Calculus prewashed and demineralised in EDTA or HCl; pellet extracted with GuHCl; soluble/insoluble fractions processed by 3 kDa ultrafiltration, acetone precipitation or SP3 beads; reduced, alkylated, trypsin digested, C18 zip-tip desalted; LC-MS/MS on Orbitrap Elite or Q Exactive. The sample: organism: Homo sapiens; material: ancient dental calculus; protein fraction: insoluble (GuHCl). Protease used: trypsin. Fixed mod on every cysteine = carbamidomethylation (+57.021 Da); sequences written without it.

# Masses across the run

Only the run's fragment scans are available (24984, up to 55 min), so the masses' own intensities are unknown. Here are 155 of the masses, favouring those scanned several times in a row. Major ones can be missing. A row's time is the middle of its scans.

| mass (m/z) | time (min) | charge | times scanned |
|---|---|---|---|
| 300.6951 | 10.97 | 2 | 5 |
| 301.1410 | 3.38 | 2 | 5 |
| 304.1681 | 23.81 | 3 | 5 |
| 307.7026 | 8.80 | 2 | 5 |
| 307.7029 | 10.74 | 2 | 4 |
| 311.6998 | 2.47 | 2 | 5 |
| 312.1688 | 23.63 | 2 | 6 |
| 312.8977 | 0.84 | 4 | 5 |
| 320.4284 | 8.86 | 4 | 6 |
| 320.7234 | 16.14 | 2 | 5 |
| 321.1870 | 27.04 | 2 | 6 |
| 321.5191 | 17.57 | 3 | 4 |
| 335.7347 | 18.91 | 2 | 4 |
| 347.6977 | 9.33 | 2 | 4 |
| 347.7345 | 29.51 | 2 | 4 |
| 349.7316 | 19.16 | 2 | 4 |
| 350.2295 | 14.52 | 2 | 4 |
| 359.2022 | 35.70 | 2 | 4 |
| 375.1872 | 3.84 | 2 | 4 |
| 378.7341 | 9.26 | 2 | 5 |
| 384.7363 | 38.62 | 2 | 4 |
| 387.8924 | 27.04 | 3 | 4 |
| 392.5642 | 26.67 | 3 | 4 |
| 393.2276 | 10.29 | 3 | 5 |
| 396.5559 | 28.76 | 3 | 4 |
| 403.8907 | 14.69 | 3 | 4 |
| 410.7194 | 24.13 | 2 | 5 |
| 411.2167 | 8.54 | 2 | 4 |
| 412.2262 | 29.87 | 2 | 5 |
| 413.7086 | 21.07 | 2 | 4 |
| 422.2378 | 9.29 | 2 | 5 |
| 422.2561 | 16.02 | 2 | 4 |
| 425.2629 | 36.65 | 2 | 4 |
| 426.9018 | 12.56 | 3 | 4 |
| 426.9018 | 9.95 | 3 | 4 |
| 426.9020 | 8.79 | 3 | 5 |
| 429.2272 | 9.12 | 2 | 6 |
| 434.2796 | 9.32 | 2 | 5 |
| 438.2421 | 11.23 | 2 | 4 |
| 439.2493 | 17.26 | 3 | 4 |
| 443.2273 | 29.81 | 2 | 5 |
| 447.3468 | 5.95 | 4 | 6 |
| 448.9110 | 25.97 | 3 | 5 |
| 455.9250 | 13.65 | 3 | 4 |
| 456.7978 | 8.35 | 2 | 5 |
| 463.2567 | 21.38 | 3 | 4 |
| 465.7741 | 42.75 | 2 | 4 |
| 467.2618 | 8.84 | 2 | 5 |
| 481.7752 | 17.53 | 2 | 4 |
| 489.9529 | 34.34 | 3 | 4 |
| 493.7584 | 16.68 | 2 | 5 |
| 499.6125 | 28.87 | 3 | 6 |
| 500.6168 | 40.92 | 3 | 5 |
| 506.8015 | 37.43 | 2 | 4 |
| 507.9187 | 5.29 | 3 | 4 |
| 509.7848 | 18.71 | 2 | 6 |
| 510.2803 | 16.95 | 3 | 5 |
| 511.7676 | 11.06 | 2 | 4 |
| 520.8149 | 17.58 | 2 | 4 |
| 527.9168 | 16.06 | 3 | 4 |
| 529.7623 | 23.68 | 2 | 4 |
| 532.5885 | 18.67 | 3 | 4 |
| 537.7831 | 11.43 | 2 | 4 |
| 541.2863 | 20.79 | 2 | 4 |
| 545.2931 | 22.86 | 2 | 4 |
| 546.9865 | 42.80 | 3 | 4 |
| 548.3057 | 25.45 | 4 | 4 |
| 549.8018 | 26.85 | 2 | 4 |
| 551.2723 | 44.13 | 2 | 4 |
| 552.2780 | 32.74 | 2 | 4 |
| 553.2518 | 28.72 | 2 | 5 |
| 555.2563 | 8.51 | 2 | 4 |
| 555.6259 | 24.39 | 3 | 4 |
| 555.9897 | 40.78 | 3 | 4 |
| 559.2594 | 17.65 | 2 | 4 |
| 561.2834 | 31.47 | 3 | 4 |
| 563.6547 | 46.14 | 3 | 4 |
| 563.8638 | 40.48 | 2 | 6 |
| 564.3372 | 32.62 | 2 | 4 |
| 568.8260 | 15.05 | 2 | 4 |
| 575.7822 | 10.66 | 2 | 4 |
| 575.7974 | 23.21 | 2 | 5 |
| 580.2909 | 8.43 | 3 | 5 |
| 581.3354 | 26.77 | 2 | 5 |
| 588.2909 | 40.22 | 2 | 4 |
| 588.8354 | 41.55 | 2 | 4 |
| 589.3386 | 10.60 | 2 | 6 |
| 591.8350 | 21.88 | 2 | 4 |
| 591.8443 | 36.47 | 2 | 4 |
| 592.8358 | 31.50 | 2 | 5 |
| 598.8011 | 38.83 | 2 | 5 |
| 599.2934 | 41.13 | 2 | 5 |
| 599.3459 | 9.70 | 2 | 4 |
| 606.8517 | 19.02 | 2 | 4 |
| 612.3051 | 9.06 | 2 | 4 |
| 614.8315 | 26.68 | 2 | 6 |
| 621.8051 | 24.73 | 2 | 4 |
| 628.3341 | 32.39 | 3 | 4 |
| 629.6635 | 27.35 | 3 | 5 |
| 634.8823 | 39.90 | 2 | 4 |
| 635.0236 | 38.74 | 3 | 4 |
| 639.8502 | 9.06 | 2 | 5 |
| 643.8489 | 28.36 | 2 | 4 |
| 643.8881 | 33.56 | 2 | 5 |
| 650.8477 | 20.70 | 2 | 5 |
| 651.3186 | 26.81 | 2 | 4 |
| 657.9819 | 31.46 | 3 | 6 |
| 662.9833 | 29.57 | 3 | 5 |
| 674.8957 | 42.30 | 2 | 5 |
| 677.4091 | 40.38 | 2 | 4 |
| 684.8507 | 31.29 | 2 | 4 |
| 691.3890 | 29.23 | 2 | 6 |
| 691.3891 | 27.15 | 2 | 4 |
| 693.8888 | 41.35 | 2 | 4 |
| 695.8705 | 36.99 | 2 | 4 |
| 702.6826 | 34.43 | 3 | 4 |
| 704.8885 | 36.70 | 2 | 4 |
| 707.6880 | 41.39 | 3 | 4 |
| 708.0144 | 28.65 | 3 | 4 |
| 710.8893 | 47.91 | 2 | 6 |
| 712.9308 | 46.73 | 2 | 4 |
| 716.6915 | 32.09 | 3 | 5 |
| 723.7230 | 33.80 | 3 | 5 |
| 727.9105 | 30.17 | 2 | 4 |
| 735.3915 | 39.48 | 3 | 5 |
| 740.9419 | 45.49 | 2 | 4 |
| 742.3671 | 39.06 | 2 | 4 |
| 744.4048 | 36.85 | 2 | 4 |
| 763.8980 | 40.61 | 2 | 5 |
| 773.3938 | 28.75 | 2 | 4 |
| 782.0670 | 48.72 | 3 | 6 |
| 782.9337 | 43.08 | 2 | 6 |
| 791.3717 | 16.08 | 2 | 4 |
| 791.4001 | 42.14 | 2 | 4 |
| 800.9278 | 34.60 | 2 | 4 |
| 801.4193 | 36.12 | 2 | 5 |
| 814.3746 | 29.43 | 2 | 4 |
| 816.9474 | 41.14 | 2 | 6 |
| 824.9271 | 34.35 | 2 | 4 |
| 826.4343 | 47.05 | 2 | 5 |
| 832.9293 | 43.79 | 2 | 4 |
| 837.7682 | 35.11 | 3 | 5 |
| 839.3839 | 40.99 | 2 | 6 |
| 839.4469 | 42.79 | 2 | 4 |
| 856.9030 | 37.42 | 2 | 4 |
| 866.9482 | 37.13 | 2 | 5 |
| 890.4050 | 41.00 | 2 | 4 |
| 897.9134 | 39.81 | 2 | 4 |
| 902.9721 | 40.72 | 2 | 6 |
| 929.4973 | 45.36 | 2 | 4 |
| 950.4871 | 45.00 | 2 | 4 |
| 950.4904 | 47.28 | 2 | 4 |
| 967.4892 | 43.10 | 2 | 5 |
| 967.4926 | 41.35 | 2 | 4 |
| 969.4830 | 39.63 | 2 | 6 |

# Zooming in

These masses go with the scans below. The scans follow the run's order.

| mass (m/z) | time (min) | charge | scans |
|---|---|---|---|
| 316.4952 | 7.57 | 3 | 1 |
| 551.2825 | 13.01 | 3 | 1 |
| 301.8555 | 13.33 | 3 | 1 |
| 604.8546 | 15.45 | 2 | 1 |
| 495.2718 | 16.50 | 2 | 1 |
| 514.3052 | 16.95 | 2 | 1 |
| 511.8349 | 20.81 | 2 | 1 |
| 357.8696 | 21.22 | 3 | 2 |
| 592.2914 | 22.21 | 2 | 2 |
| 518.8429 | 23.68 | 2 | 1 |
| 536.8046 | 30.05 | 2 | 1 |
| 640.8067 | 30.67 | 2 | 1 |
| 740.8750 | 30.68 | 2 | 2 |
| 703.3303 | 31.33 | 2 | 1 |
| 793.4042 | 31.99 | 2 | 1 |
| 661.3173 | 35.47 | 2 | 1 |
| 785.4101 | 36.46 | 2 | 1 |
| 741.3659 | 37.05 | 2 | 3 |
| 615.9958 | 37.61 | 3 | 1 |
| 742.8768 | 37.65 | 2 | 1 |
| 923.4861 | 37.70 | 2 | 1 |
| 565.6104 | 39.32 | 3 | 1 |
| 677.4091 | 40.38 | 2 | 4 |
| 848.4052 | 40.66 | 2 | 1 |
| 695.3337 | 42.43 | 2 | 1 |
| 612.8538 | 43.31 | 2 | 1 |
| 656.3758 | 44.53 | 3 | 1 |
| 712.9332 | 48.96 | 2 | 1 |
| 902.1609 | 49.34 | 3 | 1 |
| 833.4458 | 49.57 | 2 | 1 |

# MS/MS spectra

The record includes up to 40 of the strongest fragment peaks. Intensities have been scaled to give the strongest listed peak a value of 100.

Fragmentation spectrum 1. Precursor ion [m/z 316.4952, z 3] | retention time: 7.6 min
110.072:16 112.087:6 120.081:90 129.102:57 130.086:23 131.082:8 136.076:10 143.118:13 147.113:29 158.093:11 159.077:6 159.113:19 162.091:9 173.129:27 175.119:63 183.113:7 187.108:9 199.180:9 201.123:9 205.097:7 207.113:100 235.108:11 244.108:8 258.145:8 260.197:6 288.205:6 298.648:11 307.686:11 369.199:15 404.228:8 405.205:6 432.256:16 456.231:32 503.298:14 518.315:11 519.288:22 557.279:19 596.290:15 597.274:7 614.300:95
Peak labels:
175.119 → y(1)
369.199 → y(3)
456.231 → y(4)
557.279 → y(5)
614.300 → y(6)
187.108 → b(2)
158.093 → y(1)-NH3
596.290 → y(6)-H2O
597.274 → y(6)-NH3
298.648 → y(6)-H2O++
159.113 → a(2)
131.082 → int GT-CO
159.077 → int GT
205.097 → int FG
207.113 → int SF-CO
235.108 → int SF
110.072 → imm. H
112.087 → imm. R-NH3
120.081 → imm. F
First choice: VSFGTSGHR (firm)

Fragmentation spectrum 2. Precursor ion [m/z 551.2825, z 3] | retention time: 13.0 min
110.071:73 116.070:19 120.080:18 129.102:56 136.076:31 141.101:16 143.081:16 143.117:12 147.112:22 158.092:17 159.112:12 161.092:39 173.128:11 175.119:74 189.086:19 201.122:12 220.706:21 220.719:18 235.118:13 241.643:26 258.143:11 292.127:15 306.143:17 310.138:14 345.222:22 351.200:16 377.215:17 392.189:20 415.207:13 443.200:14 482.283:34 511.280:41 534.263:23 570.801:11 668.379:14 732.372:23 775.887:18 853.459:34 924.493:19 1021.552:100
Peak labels:
175.119 → y(1)
345.222 → y(3)
482.283 → y(4)
241.643 → y(4)++
668.379 → y(6)
853.459 → y(9)
924.493 → y(10)
1021.552 → y(11)
511.280 → y(11)++
732.372 → y(15)++
775.887 → y(16)++
189.086 → b(2)
158.092 → y(1)-NH3
570.801 → y(12)-H2O++
161.092 → a(2)
235.118 → int HP
258.143 → int ASV
306.143 → int TGF
443.200 → int TGFH
110.071 → imm. H
120.080 → imm. F
First choice: TSTGFHPAGGASVHAVR (firm)

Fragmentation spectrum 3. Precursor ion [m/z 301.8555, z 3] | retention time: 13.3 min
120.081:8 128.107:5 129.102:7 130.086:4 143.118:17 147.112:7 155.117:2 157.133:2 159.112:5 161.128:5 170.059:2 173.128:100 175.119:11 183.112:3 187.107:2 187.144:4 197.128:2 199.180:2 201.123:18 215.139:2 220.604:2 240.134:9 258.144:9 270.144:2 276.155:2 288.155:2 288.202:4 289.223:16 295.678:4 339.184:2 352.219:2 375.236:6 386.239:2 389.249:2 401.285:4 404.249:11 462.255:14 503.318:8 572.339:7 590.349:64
Peak labels:
147.112 → y(1)
289.223 → y(2)
404.249 → y(3)
503.318 → y(4)
590.349 → y(5)
295.678 → y(5)++
352.219 → y(6)++
201.123 → b(2)
129.102 → y(1)-H2O
130.086 → y(1)-NH3
386.239 → y(3)-H2O
572.339 → y(5)-H2O
183.112 → b(2)-H2O
173.128 → a(2)
159.112 → int SV-CO
187.107 → int SV
258.144 → int DK[Methyl]
270.144 → int SIS-H2O
288.155 → int SIS
First choice: LSISVDK[Methyl]K (good)

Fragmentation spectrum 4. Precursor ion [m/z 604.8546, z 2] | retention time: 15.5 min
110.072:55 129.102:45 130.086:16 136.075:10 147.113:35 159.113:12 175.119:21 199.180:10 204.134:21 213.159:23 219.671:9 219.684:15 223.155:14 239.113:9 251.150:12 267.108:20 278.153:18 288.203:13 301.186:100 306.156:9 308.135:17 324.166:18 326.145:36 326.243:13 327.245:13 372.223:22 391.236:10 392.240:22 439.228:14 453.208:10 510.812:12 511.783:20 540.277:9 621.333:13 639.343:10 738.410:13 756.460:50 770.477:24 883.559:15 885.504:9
Peak labels:
147.113 → y(1)
204.134 → y(2)
301.186 → y(3)
372.223 → y(4)
770.477 → y(8)
883.559 → y(9)
510.812 → y(10)++
326.145 → b(3)
439.228 → b(4)
540.277 → b(5)
639.343 → b(6)
738.410 → b(7)
129.102 → y(1)-H2O
130.086 → y(1)-NH3
308.135 → b(3)-H2O
621.333 → b(6)-H2O
223.155 → int HI-CO
251.150 → int HI
110.072 → imm. H
First choice: TSHITVVVAPGK (firm)

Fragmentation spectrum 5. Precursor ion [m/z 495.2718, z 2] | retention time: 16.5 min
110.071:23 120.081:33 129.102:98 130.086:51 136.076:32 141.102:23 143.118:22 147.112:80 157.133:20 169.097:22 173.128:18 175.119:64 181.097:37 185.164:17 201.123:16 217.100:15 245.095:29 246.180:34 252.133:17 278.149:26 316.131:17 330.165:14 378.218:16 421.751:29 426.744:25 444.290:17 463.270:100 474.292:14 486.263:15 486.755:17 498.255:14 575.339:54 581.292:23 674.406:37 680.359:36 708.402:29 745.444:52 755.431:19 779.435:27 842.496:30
Peak labels:
147.112 → y(1)
246.180 → y(2)
474.292 → y(4)
575.339 → y(5)
674.406 → y(6)
745.444 → y(7)
842.496 → y(8)
421.751 → y(8)++
245.095 → b(2)
316.131 → b(3)
129.102 → y(1)-H2O
130.086 → y(1)-NH3
181.097 → b(2)-CH4SO
252.133 → b(3)-CH4SO
581.292 → b(6)-CH4SO
680.359 → b(7)-CH4SO
217.100 → a(2)
463.270 → parent-CH4SO++
486.263 → parent-H2O++
486.755 → parent-NH3++
330.165 → int VTE
498.255 → int PAVTE
First choice: M[Oxidation]PAVTEVVK (firm)

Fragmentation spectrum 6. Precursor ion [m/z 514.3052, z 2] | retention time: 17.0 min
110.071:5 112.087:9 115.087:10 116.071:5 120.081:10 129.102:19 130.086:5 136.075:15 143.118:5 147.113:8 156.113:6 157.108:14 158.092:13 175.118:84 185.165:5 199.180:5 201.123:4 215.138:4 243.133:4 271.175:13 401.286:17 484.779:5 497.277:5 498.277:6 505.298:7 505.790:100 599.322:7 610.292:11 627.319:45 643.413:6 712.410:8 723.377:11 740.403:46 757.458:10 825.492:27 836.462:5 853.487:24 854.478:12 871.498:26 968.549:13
Peak labels: no assignments
First choice: no reliable match

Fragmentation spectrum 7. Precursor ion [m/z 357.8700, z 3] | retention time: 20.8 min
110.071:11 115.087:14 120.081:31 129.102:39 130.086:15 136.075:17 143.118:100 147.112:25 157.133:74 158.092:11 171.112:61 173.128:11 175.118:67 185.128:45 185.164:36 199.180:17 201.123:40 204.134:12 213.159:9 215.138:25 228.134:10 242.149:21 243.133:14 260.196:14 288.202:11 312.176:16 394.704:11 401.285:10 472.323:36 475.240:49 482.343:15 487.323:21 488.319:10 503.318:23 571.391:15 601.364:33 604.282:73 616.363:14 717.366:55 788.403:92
Peak labels:
175.118 → y(1)
312.176 → y(2)
475.240 → y(3)
604.282 → y(4)
717.366 → y(5)
788.403 → y(6)
394.704 → y(6)++
185.128 → b(2)
158.092 → y(1)-NH3
157.133 → a(2)
143.118 → int AV-CO
171.112 → int AV
215.138 → int LE-CO
242.149 → int AVA
243.133 → int LE
110.071 → imm. H
136.075 → imm. Y
First choice: IAVALEYHR (tentative) / LAVALEYHR (tentative)
The sequence fits with Ile and with Leu.

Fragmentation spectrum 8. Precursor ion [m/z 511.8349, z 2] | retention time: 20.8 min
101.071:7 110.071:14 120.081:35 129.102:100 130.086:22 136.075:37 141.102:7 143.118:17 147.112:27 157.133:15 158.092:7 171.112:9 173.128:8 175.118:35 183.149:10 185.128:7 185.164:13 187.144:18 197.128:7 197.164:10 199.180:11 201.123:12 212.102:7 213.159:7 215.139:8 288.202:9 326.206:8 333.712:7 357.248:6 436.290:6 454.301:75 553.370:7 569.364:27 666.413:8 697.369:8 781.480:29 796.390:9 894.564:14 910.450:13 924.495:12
Peak labels:
147.112 → y(1)
357.248 → y(3)
454.301 → y(4)
553.370 → y(5)
781.480 → y(7)
894.564 → y(8)
569.364 → b(5)
666.413 → b(6)
333.712 → b(6)++
129.102 → y(1)-H2O
130.086 → y(1)-NH3
436.290 → y(4)-H2O
First choice: KIEVVPPIK (firm)

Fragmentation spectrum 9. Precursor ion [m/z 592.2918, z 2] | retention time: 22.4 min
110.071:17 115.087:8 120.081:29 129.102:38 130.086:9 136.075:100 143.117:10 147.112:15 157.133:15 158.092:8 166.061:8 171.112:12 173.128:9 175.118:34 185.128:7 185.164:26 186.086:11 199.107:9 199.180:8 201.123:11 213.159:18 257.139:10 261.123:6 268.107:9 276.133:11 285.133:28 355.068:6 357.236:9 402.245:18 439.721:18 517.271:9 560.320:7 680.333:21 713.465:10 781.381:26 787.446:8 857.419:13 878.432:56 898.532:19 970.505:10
Peak labels:
175.118 → y(1)
402.245 → y(4)
517.271 → y(5)
680.333 → y(6)
781.381 → y(7)
878.432 → y(8)
439.721 → y(8)++
158.092 → y(1)-NH3
115.087 → a(2)
171.112 → int PT-CO
199.107 → int PT
261.123 → int YP
136.075 → imm. Y
First choice: AAYPTYDVGAR (firm)

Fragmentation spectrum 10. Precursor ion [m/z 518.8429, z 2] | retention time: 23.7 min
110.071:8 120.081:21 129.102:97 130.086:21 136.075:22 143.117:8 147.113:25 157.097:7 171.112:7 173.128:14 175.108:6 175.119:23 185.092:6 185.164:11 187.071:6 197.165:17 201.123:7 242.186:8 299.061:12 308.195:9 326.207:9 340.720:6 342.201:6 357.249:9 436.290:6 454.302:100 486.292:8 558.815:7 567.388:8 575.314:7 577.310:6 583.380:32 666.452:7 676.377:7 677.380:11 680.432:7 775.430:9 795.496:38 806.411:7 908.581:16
Peak labels: no assignments
First choice: unassigned

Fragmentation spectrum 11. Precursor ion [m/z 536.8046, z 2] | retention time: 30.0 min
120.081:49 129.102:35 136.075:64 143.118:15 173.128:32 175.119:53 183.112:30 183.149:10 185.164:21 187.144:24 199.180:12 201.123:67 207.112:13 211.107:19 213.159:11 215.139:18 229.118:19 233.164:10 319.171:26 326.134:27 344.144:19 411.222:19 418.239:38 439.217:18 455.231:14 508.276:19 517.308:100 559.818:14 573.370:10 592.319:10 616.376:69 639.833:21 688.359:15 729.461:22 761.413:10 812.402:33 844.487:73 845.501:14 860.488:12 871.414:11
Peak labels:
175.119 → y(1)
319.171 → y(3)
418.239 → y(4)
517.308 → y(5)
616.376 → y(6)
729.461 → y(7)
844.487 → y(8)
229.118 → b(2)
344.144 → b(3)
211.107 → b(2)-H2O
326.134 → b(3)-H2O
439.217 → b(4)-H2O
201.123 → a(2)
185.164 → int LV-CO
213.159 → int LV
First choice: EVDLVVVGSR (firm)

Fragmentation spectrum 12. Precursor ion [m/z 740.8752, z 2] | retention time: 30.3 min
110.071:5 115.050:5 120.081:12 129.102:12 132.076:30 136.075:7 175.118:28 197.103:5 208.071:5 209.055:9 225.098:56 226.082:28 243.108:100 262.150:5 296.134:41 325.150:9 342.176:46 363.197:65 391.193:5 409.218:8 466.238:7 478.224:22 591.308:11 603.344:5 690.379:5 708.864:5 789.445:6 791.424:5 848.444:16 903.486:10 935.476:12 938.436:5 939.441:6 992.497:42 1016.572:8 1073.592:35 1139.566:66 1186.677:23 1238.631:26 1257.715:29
Peak labels:
175.118 → y(1)
262.150 → y(2)
363.197 → y(3)
478.224 → y(4)
591.308 → y(5)
690.379 → y(6)
791.424 → y(7)
848.444 → y(8)
935.476 → y(9)
992.497 → y(10)
1139.566 → y(11)
1238.631 → y(12)
243.108 → b(2)
342.176 → b(3)
225.098 → b(2)-H2O
226.082 → b(2)-NH3
325.150 → b(3)-NH3
391.193 → int VFGS
120.081 → imm. F
First choice: NQVFGSGTVLDTSR (firm)

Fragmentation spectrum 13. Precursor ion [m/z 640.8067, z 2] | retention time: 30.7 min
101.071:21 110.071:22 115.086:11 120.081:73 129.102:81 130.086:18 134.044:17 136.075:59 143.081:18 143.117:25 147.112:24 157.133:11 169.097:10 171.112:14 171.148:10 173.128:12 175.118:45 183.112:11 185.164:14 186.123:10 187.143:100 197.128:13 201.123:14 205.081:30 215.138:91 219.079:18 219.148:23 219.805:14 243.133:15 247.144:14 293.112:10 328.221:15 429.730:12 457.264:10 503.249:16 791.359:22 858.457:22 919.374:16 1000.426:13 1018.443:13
Peak labels:
134.044 → y(1)
205.081 → y(2)
215.138 → b(2)
328.221 → b(3)
457.264 → b(4)
858.457 → b(8)
197.128 → b(2)-H2O
187.143 → a(2)
101.071 → imm. Q
First choice: TLLETTAQM[Oxidation]AAD (firm)

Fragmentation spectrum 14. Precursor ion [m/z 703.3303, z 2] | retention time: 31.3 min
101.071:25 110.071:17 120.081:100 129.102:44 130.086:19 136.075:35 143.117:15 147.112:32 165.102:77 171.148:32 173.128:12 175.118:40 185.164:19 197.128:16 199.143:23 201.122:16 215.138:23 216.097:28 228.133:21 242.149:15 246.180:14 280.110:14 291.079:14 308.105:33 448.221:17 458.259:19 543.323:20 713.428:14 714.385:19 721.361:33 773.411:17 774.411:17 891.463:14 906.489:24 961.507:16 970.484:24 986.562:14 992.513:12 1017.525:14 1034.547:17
Peak labels:
147.112 → y(1)
246.180 → y(2)
970.484 → y(8)
308.105 → b(2)
129.102 → y(1)-H2O
130.086 → y(1)-NH3
906.489 → y(8)-CH4SO
1034.547 → y(9)-CH4SO
280.110 → a(2)
101.071 → imm. Q
120.081 → imm. F
First choice: FCQSFM[Oxidation]TELVK (good)

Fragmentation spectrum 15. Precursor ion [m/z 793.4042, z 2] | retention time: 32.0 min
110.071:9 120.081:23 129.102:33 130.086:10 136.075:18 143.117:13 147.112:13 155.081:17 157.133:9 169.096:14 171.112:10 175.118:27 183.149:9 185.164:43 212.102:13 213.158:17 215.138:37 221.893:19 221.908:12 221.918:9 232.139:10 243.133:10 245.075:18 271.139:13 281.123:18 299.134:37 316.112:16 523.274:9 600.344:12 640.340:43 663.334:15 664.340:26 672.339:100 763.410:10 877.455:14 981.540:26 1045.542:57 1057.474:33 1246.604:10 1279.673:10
Peak labels:
175.118 → y(1)
232.139 → y(2)
664.340 → y(6)
763.410 → y(7)
877.455 → y(8)
1045.542 → y(10)
523.274 → y(10)++
672.339 → y(14)++
243.133 → b(2)
600.344 → y(6)-CH4SO
981.540 → y(10)-CH4SO
1279.673 → y(14)-CH4SO
640.340 → y(14)-CH4SO++
663.334 → y(14)-H2O++
215.138 → a(2)
212.102 → int PGG
299.134 → int PGGS
First choice: EIPGGSPANVAM[Oxidation]TLGR (firm)

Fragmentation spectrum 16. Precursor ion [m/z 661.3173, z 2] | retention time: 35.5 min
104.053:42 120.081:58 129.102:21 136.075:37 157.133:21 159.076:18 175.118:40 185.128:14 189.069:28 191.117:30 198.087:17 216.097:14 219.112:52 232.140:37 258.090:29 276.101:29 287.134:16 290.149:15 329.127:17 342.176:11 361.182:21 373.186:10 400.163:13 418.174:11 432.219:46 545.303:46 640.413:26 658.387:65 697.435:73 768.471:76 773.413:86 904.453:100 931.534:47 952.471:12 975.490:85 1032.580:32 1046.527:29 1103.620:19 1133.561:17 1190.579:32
Peak labels:
175.118 → y(1)
232.140 → y(2)
432.219 → y(4)
545.303 → y(5)
658.387 → y(6)
773.413 → y(7)
904.453 → y(8)
975.490 → y(9)
1046.527 → y(10)
276.101 → b(3)
418.174 → b(5)
258.090 → b(3)-H2O
329.127 → b(4)-H2O
400.163 → b(5)-H2O
104.053 → imm. M
First choice: M[Oxidation]GAAAMDLIGE[Methyl]GR (fair)

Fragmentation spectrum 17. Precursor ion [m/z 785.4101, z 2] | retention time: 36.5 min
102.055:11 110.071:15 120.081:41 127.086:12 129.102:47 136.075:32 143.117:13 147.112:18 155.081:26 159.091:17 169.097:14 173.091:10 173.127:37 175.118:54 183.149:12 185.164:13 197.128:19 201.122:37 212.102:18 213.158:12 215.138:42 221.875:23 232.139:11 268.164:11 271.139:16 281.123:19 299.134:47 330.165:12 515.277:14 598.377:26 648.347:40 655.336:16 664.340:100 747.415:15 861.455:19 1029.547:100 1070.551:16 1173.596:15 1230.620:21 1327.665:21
Against scan 15, the neutral mass is about 15.99 Da lighter. Recurring here: scan 15's y(1) and y(2). Shifted by that mass, divided by the ion's charge: scan 15's y(6) to 648.347, y(7) to 747.415, y(8) to 861.455, y(10) to 1029.547, y(10)++ to 515.277.
Peak labels:
175.118 → y(1)
232.139 → y(2)
648.347 → y(6)
747.415 → y(7)
861.455 → y(8)
1029.547 → y(10)
515.277 → y(10)++
1173.596 → y(12)
1230.620 → y(13)
1327.665 → y(14)
664.340 → y(14)++
655.336 → y(14)-H2O++
102.055 → a(1)
215.138 → a(2)
127.086 → int PG-CO
155.081 → int PG
169.097 → int PA
212.102 → int PGG
268.164 → int IPG
299.134 → int PGGS
First choice: EIPGGSPANVAMTLGR (firm)

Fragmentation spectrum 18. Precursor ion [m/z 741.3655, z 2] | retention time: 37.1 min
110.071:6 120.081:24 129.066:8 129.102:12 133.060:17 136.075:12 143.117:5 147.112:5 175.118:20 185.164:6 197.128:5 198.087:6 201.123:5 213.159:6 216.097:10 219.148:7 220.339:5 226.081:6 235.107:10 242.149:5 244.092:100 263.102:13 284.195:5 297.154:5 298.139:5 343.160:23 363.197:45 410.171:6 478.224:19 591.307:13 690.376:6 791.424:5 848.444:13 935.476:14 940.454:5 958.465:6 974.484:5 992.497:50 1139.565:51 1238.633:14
Relative to scan 12, this peptide measures about 0.98 Da heavier. The peaks in common include scan 12's y(5), y(6), y(7), y(8), y(9), y(10), y(11) and y(12). Moved by the same mass: scan 12's b(2) to 244.092, b(3) to 343.160.
Peak labels:
175.118 → y(1)
363.197 → y(3)
478.224 → y(4)
591.307 → y(5)
690.376 → y(6)
791.424 → y(7)
848.444 → y(8)
935.476 → y(9)
992.497 → y(10)
1139.565 → y(11)
1238.633 → y(12)
244.092 → b(2)
343.160 → b(3)
974.484 → y(10)-H2O
226.081 → b(2)-H2O
216.097 → a(2)
185.164 → int VL-CO
201.123 → int TV
213.159 → int VL
120.081 → imm. F
First choice: N[Deamidated]QVFGSGTVLDTSR (tentative) / NQ[Deamidated]VFGSGTVLDTSR (tentative)
Too few site-determining ions to place the modification firmly.

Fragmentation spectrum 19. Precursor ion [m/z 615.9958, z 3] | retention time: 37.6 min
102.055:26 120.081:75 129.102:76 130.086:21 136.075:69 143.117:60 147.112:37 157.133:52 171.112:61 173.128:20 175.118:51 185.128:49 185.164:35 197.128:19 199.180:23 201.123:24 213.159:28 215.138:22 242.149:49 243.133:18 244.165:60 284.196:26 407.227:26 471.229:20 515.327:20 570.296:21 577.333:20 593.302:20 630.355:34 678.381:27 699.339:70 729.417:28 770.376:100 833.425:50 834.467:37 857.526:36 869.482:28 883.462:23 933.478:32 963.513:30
Peak labels: no assignments
First choice: unidentified

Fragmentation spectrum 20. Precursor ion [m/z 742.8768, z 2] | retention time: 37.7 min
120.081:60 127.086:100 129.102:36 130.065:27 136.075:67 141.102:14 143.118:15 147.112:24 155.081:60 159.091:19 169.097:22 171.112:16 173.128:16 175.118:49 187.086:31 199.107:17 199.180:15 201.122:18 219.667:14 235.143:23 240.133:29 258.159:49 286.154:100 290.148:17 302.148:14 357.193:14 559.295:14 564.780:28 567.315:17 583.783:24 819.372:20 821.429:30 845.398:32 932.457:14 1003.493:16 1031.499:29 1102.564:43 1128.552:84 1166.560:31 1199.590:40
Peak labels:
175.118 → y(1)
819.372 → y(8)
932.457 → y(9)
1003.493 → y(10)
235.143 → a(2)
120.081 → imm. F
136.075 → imm. Y
First choice: YVFAAIEAGCGAVR isolated at M+1 (tentative)

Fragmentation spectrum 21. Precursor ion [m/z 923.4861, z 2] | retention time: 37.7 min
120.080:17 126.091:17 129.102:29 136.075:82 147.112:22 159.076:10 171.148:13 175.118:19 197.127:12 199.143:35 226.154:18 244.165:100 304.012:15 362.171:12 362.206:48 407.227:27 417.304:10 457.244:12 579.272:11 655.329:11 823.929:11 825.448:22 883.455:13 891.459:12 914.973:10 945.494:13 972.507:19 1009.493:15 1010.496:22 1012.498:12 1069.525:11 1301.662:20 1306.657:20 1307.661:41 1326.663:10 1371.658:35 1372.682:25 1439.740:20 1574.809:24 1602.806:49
Peak labels:
147.112 → y(1)
244.165 → y(2)
407.227 → y(3)
883.455 → b(9)
1012.498 → b(10)
1069.525 → b(11)
1326.663 → b(14)
1439.740 → b(15)
1602.806 → b(16)
129.102 → y(1)-H2O
226.154 → y(2)-H2O
945.494 → y(9)-H2O
1574.809 → a(16)
914.973 → parent-NH3++
159.076 → int TG
136.075 → imm. Y
First choice: RAGGEVE[Methyl]AVEGVTGLYPK (speculative) / R[Methyl]AGGEVEAVEGVTGLYPK (speculative) / RAGGE[Methyl]VEAVEGVTGLYPK (speculative)
Too few site-determining ions to place the modification firmly.

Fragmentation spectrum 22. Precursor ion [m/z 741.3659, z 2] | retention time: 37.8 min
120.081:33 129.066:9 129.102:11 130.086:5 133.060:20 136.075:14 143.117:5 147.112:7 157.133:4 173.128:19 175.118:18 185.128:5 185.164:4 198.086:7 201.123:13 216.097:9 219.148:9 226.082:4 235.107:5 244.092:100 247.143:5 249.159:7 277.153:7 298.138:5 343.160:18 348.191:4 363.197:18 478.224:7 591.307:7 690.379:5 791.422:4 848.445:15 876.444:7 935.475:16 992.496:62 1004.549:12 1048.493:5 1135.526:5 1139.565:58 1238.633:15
Against scan 12, the neutral mass is about 0.98 Da heavier. The peaks in common include that scan's y(5), y(6), y(7), y(8), y(9), y(10), y(11) and y(12). Moved by the same mass: scan 12's b(2) to 244.092, b(3) to 343.160.
Peak labels:
175.118 → y(1)
363.197 → y(3)
478.224 → y(4)
591.307 → y(5)
690.379 → y(6)
791.422 → y(7)
848.445 → y(8)
935.475 → y(9)
992.496 → y(10)
1139.565 → y(11)
1238.633 → y(12)
244.092 → b(2)
343.160 → b(3)
226.082 → b(2)-H2O
216.097 → a(2)
173.128 → int TV-CO
201.123 → int TV
219.148 → int VF-CO
247.143 → int VF
120.081 → imm. F
First choice: N[Deamidated]QVFGSGTVLDTSR (tentative) / NQ[Deamidated]VFGSGTVLDTSR (speculative)
Too few site-determining ions to place the modification firmly.

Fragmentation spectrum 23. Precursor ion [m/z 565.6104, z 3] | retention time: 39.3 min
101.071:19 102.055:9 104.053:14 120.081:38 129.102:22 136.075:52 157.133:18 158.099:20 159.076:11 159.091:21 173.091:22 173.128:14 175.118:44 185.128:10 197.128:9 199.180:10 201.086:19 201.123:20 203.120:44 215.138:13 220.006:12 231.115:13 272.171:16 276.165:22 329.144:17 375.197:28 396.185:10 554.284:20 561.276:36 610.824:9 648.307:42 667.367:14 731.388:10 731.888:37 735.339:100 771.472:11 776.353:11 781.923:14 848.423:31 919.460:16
Peak labels:
175.118 → y(1)
375.197 → y(3)
561.276 → y(4)
648.307 → y(5)
735.339 → y(6)
848.423 → y(7)
919.460 → y(8)
201.086 → b(2)
329.144 → b(3)
776.353 → b(8)
173.091 → a(2)
157.133 → int AL-CO
173.128 → int LS-CO
185.128 → int AL
201.123 → int LS
101.071 → imm. Q
102.055 → imm. E
136.075 → imm. Y
159.091 → imm. W
First choice: AEQLGGGYALSSWAER (firm)

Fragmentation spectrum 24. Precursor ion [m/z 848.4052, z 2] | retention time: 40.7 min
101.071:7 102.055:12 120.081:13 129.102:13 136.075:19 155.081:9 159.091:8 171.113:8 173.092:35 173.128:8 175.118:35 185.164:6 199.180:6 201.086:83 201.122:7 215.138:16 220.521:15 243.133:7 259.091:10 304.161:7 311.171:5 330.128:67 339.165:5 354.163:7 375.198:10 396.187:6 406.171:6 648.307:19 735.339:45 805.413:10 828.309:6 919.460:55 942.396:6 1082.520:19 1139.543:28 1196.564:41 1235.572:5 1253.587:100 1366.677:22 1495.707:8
Compared with scan 23, this peptide measures about 0.99 Da heavier. Shared peaks include scan 23's b(2), y(1), y(3), y(5), y(6) and y(8). Moved by the same mass: scan 23's b(3) to 330.128.
Peak labels:
175.118 → y(1)
304.161 → y(2)
375.198 → y(3)
648.307 → y(5)
735.339 → y(6)
919.460 → y(8)
1082.520 → y(9)
1139.543 → y(10)
1196.564 → y(11)
1253.587 → y(12)
1366.677 → y(13)
1495.707 → y(14)
201.086 → b(2)
330.128 → b(3)
1235.572 → y(12)-H2O
173.092 → a(2)
171.113 → int LG
173.128 → int LS-CO
201.122 → int LS
215.138 → int Q[Deamidated]L-CO
243.133 → int Q[Deamidated]L
259.091 → int EQ[Deamidated]
102.055 → imm. E
136.075 → imm. Y
159.091 → imm. W
First choice: AEQ[Deamidated]LGGGYALSSWAER (firm)

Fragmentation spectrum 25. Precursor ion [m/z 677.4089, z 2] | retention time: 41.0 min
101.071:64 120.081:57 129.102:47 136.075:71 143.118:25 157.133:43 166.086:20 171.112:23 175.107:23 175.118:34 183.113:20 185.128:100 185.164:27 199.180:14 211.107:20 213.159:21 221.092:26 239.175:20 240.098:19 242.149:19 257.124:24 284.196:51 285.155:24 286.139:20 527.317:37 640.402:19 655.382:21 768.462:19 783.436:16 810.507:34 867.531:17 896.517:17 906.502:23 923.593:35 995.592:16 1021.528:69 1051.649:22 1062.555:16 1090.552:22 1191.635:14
Peak labels:
175.107 → y(2)
185.128 → b(2)
284.196 → b(3)
640.402 → b(6)
810.507 → b(8)
923.593 → b(9)
1051.649 → b(10)
285.155 → y(3)-H2O
286.139 → y(3)-NH3
157.133 → a(2)
101.071 → imm. Q
First choice: IAVLKDGLLQQVG (firm)

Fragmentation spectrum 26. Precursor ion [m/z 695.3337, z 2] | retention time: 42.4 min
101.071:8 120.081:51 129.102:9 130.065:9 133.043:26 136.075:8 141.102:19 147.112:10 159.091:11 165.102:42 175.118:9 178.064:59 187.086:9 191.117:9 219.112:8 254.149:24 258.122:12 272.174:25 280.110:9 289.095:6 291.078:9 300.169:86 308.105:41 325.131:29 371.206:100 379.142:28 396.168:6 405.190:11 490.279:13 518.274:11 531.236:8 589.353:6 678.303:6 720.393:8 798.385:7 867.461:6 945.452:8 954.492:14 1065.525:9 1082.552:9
Compared with scan 14, the neutral mass is about 15.99 Da lighter. Shared peaks include scan 14's b(2) and y(1). Shifted by that mass: that scan's y(8) to 954.492.
Peak labels:
147.112 → y(1)
589.353 → y(5)
720.393 → y(6)
867.461 → y(7)
954.492 → y(8)
1082.552 → y(9)
308.105 → b(2)
129.102 → y(1)-H2O
1065.525 → y(9)-NH3
280.110 → a(2)
101.071 → imm. Q
120.081 → imm. F
133.043 → imm. C(cam)
First choice: FCQSFMTELVK (firm)

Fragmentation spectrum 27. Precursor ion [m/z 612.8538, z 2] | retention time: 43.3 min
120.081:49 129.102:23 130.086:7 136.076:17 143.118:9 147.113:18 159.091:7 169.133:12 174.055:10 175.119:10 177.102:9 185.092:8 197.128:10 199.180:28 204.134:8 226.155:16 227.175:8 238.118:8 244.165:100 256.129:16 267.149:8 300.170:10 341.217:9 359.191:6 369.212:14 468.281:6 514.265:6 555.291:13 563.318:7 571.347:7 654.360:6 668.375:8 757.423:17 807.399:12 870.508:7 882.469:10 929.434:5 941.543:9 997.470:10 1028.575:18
Peak labels:
147.113 → y(1)
244.165 → y(2)
359.191 → y(3)
571.347 → y(5)
757.423 → y(6)
870.508 → y(7)
941.543 → y(8)
1028.575 → y(9)
563.318 → y(10)++
197.128 → b(2)
468.281 → b(5)
654.360 → b(6)
129.102 → y(1)-H2O
130.086 → y(1)-NH3
226.155 → y(2)-H2O
169.133 → a(2)
185.092 → int PS
238.118 → int PSA-H2O
256.129 → int PSA
300.170 → int LW
369.212 → int PSAL
514.265 → int WIVD
555.291 → int PSALW
668.375 → int PSALWI
159.091 → imm. W
First choice: VPSALWIVDPK (firm)

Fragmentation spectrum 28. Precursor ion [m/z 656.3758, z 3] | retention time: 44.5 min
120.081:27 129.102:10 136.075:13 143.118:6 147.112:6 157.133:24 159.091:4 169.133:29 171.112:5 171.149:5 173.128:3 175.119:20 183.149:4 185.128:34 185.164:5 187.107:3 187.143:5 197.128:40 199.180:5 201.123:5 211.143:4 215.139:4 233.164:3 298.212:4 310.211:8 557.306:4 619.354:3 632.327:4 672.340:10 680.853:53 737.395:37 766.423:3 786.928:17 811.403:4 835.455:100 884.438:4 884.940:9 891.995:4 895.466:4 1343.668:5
Peak labels:
175.119 → y(1)
619.354 → y(5)
766.423 → y(6)
895.466 → y(7)
632.327 → y(10)++
680.853 → y(11)++
737.395 → y(12)++
786.928 → y(13)++
835.455 → y(14)++
557.306 → y(14)+++
891.995 → y(15)++
185.128 → b(2)
298.212 → b(3)
1343.668 → y(11)-NH3
672.340 → y(11)-NH3++
157.133 → a(2)
169.133 → int PV-CO
183.149 → int IP-CO
197.128 → int PV
211.143 → int IP
310.211 → int IPV
120.081 → imm. F
136.075 → imm. Y
First choice: ALIPVIPPRDEFPYAIR (firm)

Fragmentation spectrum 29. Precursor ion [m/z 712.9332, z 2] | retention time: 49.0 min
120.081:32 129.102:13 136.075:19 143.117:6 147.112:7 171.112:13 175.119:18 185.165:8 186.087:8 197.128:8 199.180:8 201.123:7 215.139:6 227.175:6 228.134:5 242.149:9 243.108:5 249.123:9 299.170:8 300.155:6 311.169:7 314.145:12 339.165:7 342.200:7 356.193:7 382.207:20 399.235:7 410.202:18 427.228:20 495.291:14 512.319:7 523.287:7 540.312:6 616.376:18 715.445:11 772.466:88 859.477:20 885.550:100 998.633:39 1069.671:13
Peak labels:
175.119 → y(1)
616.376 → y(6)
715.445 → y(7)
772.466 → y(8)
885.550 → y(9)
998.633 → y(10)
1069.671 → y(11)
171.112 → b(2)
242.149 → b(3)
356.193 → b(4)
427.228 → b(5)
540.312 → b(6)
399.235 → y(4)-NH3
512.319 → y(5)-NH3
339.165 → b(4)-NH3
410.202 → b(5)-NH3
523.287 → b(6)-NH3
143.117 → a(2)
186.087 → int AN
199.180 → int IL-CO
201.123 → int SL
227.175 → int IL
243.108 → int GAN
299.170 → int NAI
314.145 → int GANA
First choice: LGANAILGVSLAVAR (firm)

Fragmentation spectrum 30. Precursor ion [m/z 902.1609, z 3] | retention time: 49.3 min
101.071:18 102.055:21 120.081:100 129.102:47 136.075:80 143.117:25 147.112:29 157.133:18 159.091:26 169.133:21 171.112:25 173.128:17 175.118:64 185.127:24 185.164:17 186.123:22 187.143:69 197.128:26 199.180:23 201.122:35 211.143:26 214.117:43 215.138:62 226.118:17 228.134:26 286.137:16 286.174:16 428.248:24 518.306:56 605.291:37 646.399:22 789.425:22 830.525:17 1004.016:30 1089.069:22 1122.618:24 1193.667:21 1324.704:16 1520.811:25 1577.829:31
Peak labels:
175.118 → y(1)
518.306 → y(4)
646.399 → y(5)
830.525 → y(7)
1122.618 → y(9)
1193.667 → y(10)
1324.704 → y(11)
1520.811 → y(13)
1577.829 → y(14)
789.425 → y(14)++
1004.016 → y(19)++
1089.069 → y(21)++
215.138 → b(2)
428.248 → b(4)
197.128 → b(2)-H2O
187.143 → a(2)
143.117 → int GI-CO
157.133 → int AL-CO
171.112 → int GI
185.127 → int AL
186.123 → int VN-CO
214.117 → int VN
228.134 → int GIG
286.137 → int DLG
102.055 → imm. E
120.081 → imm. F
136.075 → imm. Y
First choice: TIVNVGIGGSDLGPVMAYEALKPFVR isolated at M+1 (firm)

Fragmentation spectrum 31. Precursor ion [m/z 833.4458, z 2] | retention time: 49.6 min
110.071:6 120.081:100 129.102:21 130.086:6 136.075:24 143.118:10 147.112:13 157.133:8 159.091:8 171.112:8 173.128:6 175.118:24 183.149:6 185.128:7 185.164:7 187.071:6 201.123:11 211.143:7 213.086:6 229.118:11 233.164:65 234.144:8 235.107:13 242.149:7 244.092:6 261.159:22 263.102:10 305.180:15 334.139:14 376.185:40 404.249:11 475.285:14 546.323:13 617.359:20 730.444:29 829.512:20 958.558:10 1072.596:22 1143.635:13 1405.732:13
Peak labels:
147.112 → y(1)
234.144 → y(2)
305.180 → y(3)
404.249 → y(4)
475.285 → y(5)
546.323 → y(6)
617.359 → y(7)
730.444 → y(8)
829.512 → y(9)
958.558 → y(10)
1072.596 → y(11)
1143.635 → y(12)
1405.732 → y(14)
261.159 → b(2)
376.185 → b(3)
129.102 → y(1)-H2O
130.086 → y(1)-NH3
233.164 → a(2)
143.118 → int AV-CO
157.133 → int LA-CO
171.112 → int AV
185.128 → int LA
201.123 → int ID-CO
229.118 → int ID
235.107 → int DF-CO
242.149 → int AAV
244.092 → int NE
263.102 → int DF
334.139 → int DFA
120.081 → imm. F
First choice: FIDFANEVLAAAVASK (firm)

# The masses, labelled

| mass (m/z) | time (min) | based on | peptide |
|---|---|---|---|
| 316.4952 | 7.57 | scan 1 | VSFGTSGHR |
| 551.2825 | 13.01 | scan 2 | TSTGFHPAGGASVHAVR |
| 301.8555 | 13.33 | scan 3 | LSISVDK[Methyl]K |
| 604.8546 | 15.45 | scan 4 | TSHITVVVAPGK |
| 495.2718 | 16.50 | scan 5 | M[Oxidation]PAVTEVVK |
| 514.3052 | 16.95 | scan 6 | unlabelled |
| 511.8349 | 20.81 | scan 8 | KIEVVPPIK |
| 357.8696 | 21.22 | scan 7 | IAVALEYHR (I or L uncertain) |
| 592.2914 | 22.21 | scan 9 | AAYPTYDVGAR |
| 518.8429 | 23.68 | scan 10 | unlabelled |
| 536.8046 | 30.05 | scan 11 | EVDLVVVGSR |
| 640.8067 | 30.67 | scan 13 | TLLETTAQM[Oxidation]AAD |
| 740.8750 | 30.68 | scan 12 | NQVFGSGTVLDTSR |
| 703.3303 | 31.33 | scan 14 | FCQSFM[Oxidation]TELVK |
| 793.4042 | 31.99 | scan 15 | EIPGGSPANVAM[Oxidation]TLGR |
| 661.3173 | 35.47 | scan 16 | M[Oxidation]GAAAMDLIGE[Methyl]GR (uncertain) |
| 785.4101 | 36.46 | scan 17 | EIPGGSPANVAMTLGR |
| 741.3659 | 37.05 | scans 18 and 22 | N[Deamidated]QVFGSGTVLDTSR (site uncertain) |
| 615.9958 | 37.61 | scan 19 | unlabelled |
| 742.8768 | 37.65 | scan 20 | YVFAAIEAGCGAVR isolated at M+1 (uncertain) |
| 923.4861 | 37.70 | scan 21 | RAGGEVE[Methyl]AVEGVTGLYPK (only a guess) |
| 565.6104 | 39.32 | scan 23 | AEQLGGGYALSSWAER |
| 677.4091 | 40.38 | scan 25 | IAVLKDGLLQQVG |
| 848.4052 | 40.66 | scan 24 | AEQ[Deamidated]LGGGYALSSWAER |
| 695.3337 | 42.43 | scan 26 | FCQSFMTELVK |
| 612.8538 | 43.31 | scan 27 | VPSALWIVDPK |
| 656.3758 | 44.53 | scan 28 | ALIPVIPPRDEFPYAIR |
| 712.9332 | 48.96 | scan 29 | LGANAILGVSLAVAR |
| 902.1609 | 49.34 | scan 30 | TIVNVGIGGSDLGPVMAYEALKPFVR isolated at M+1 |
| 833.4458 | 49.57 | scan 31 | FIDFANEVLAAAVASK |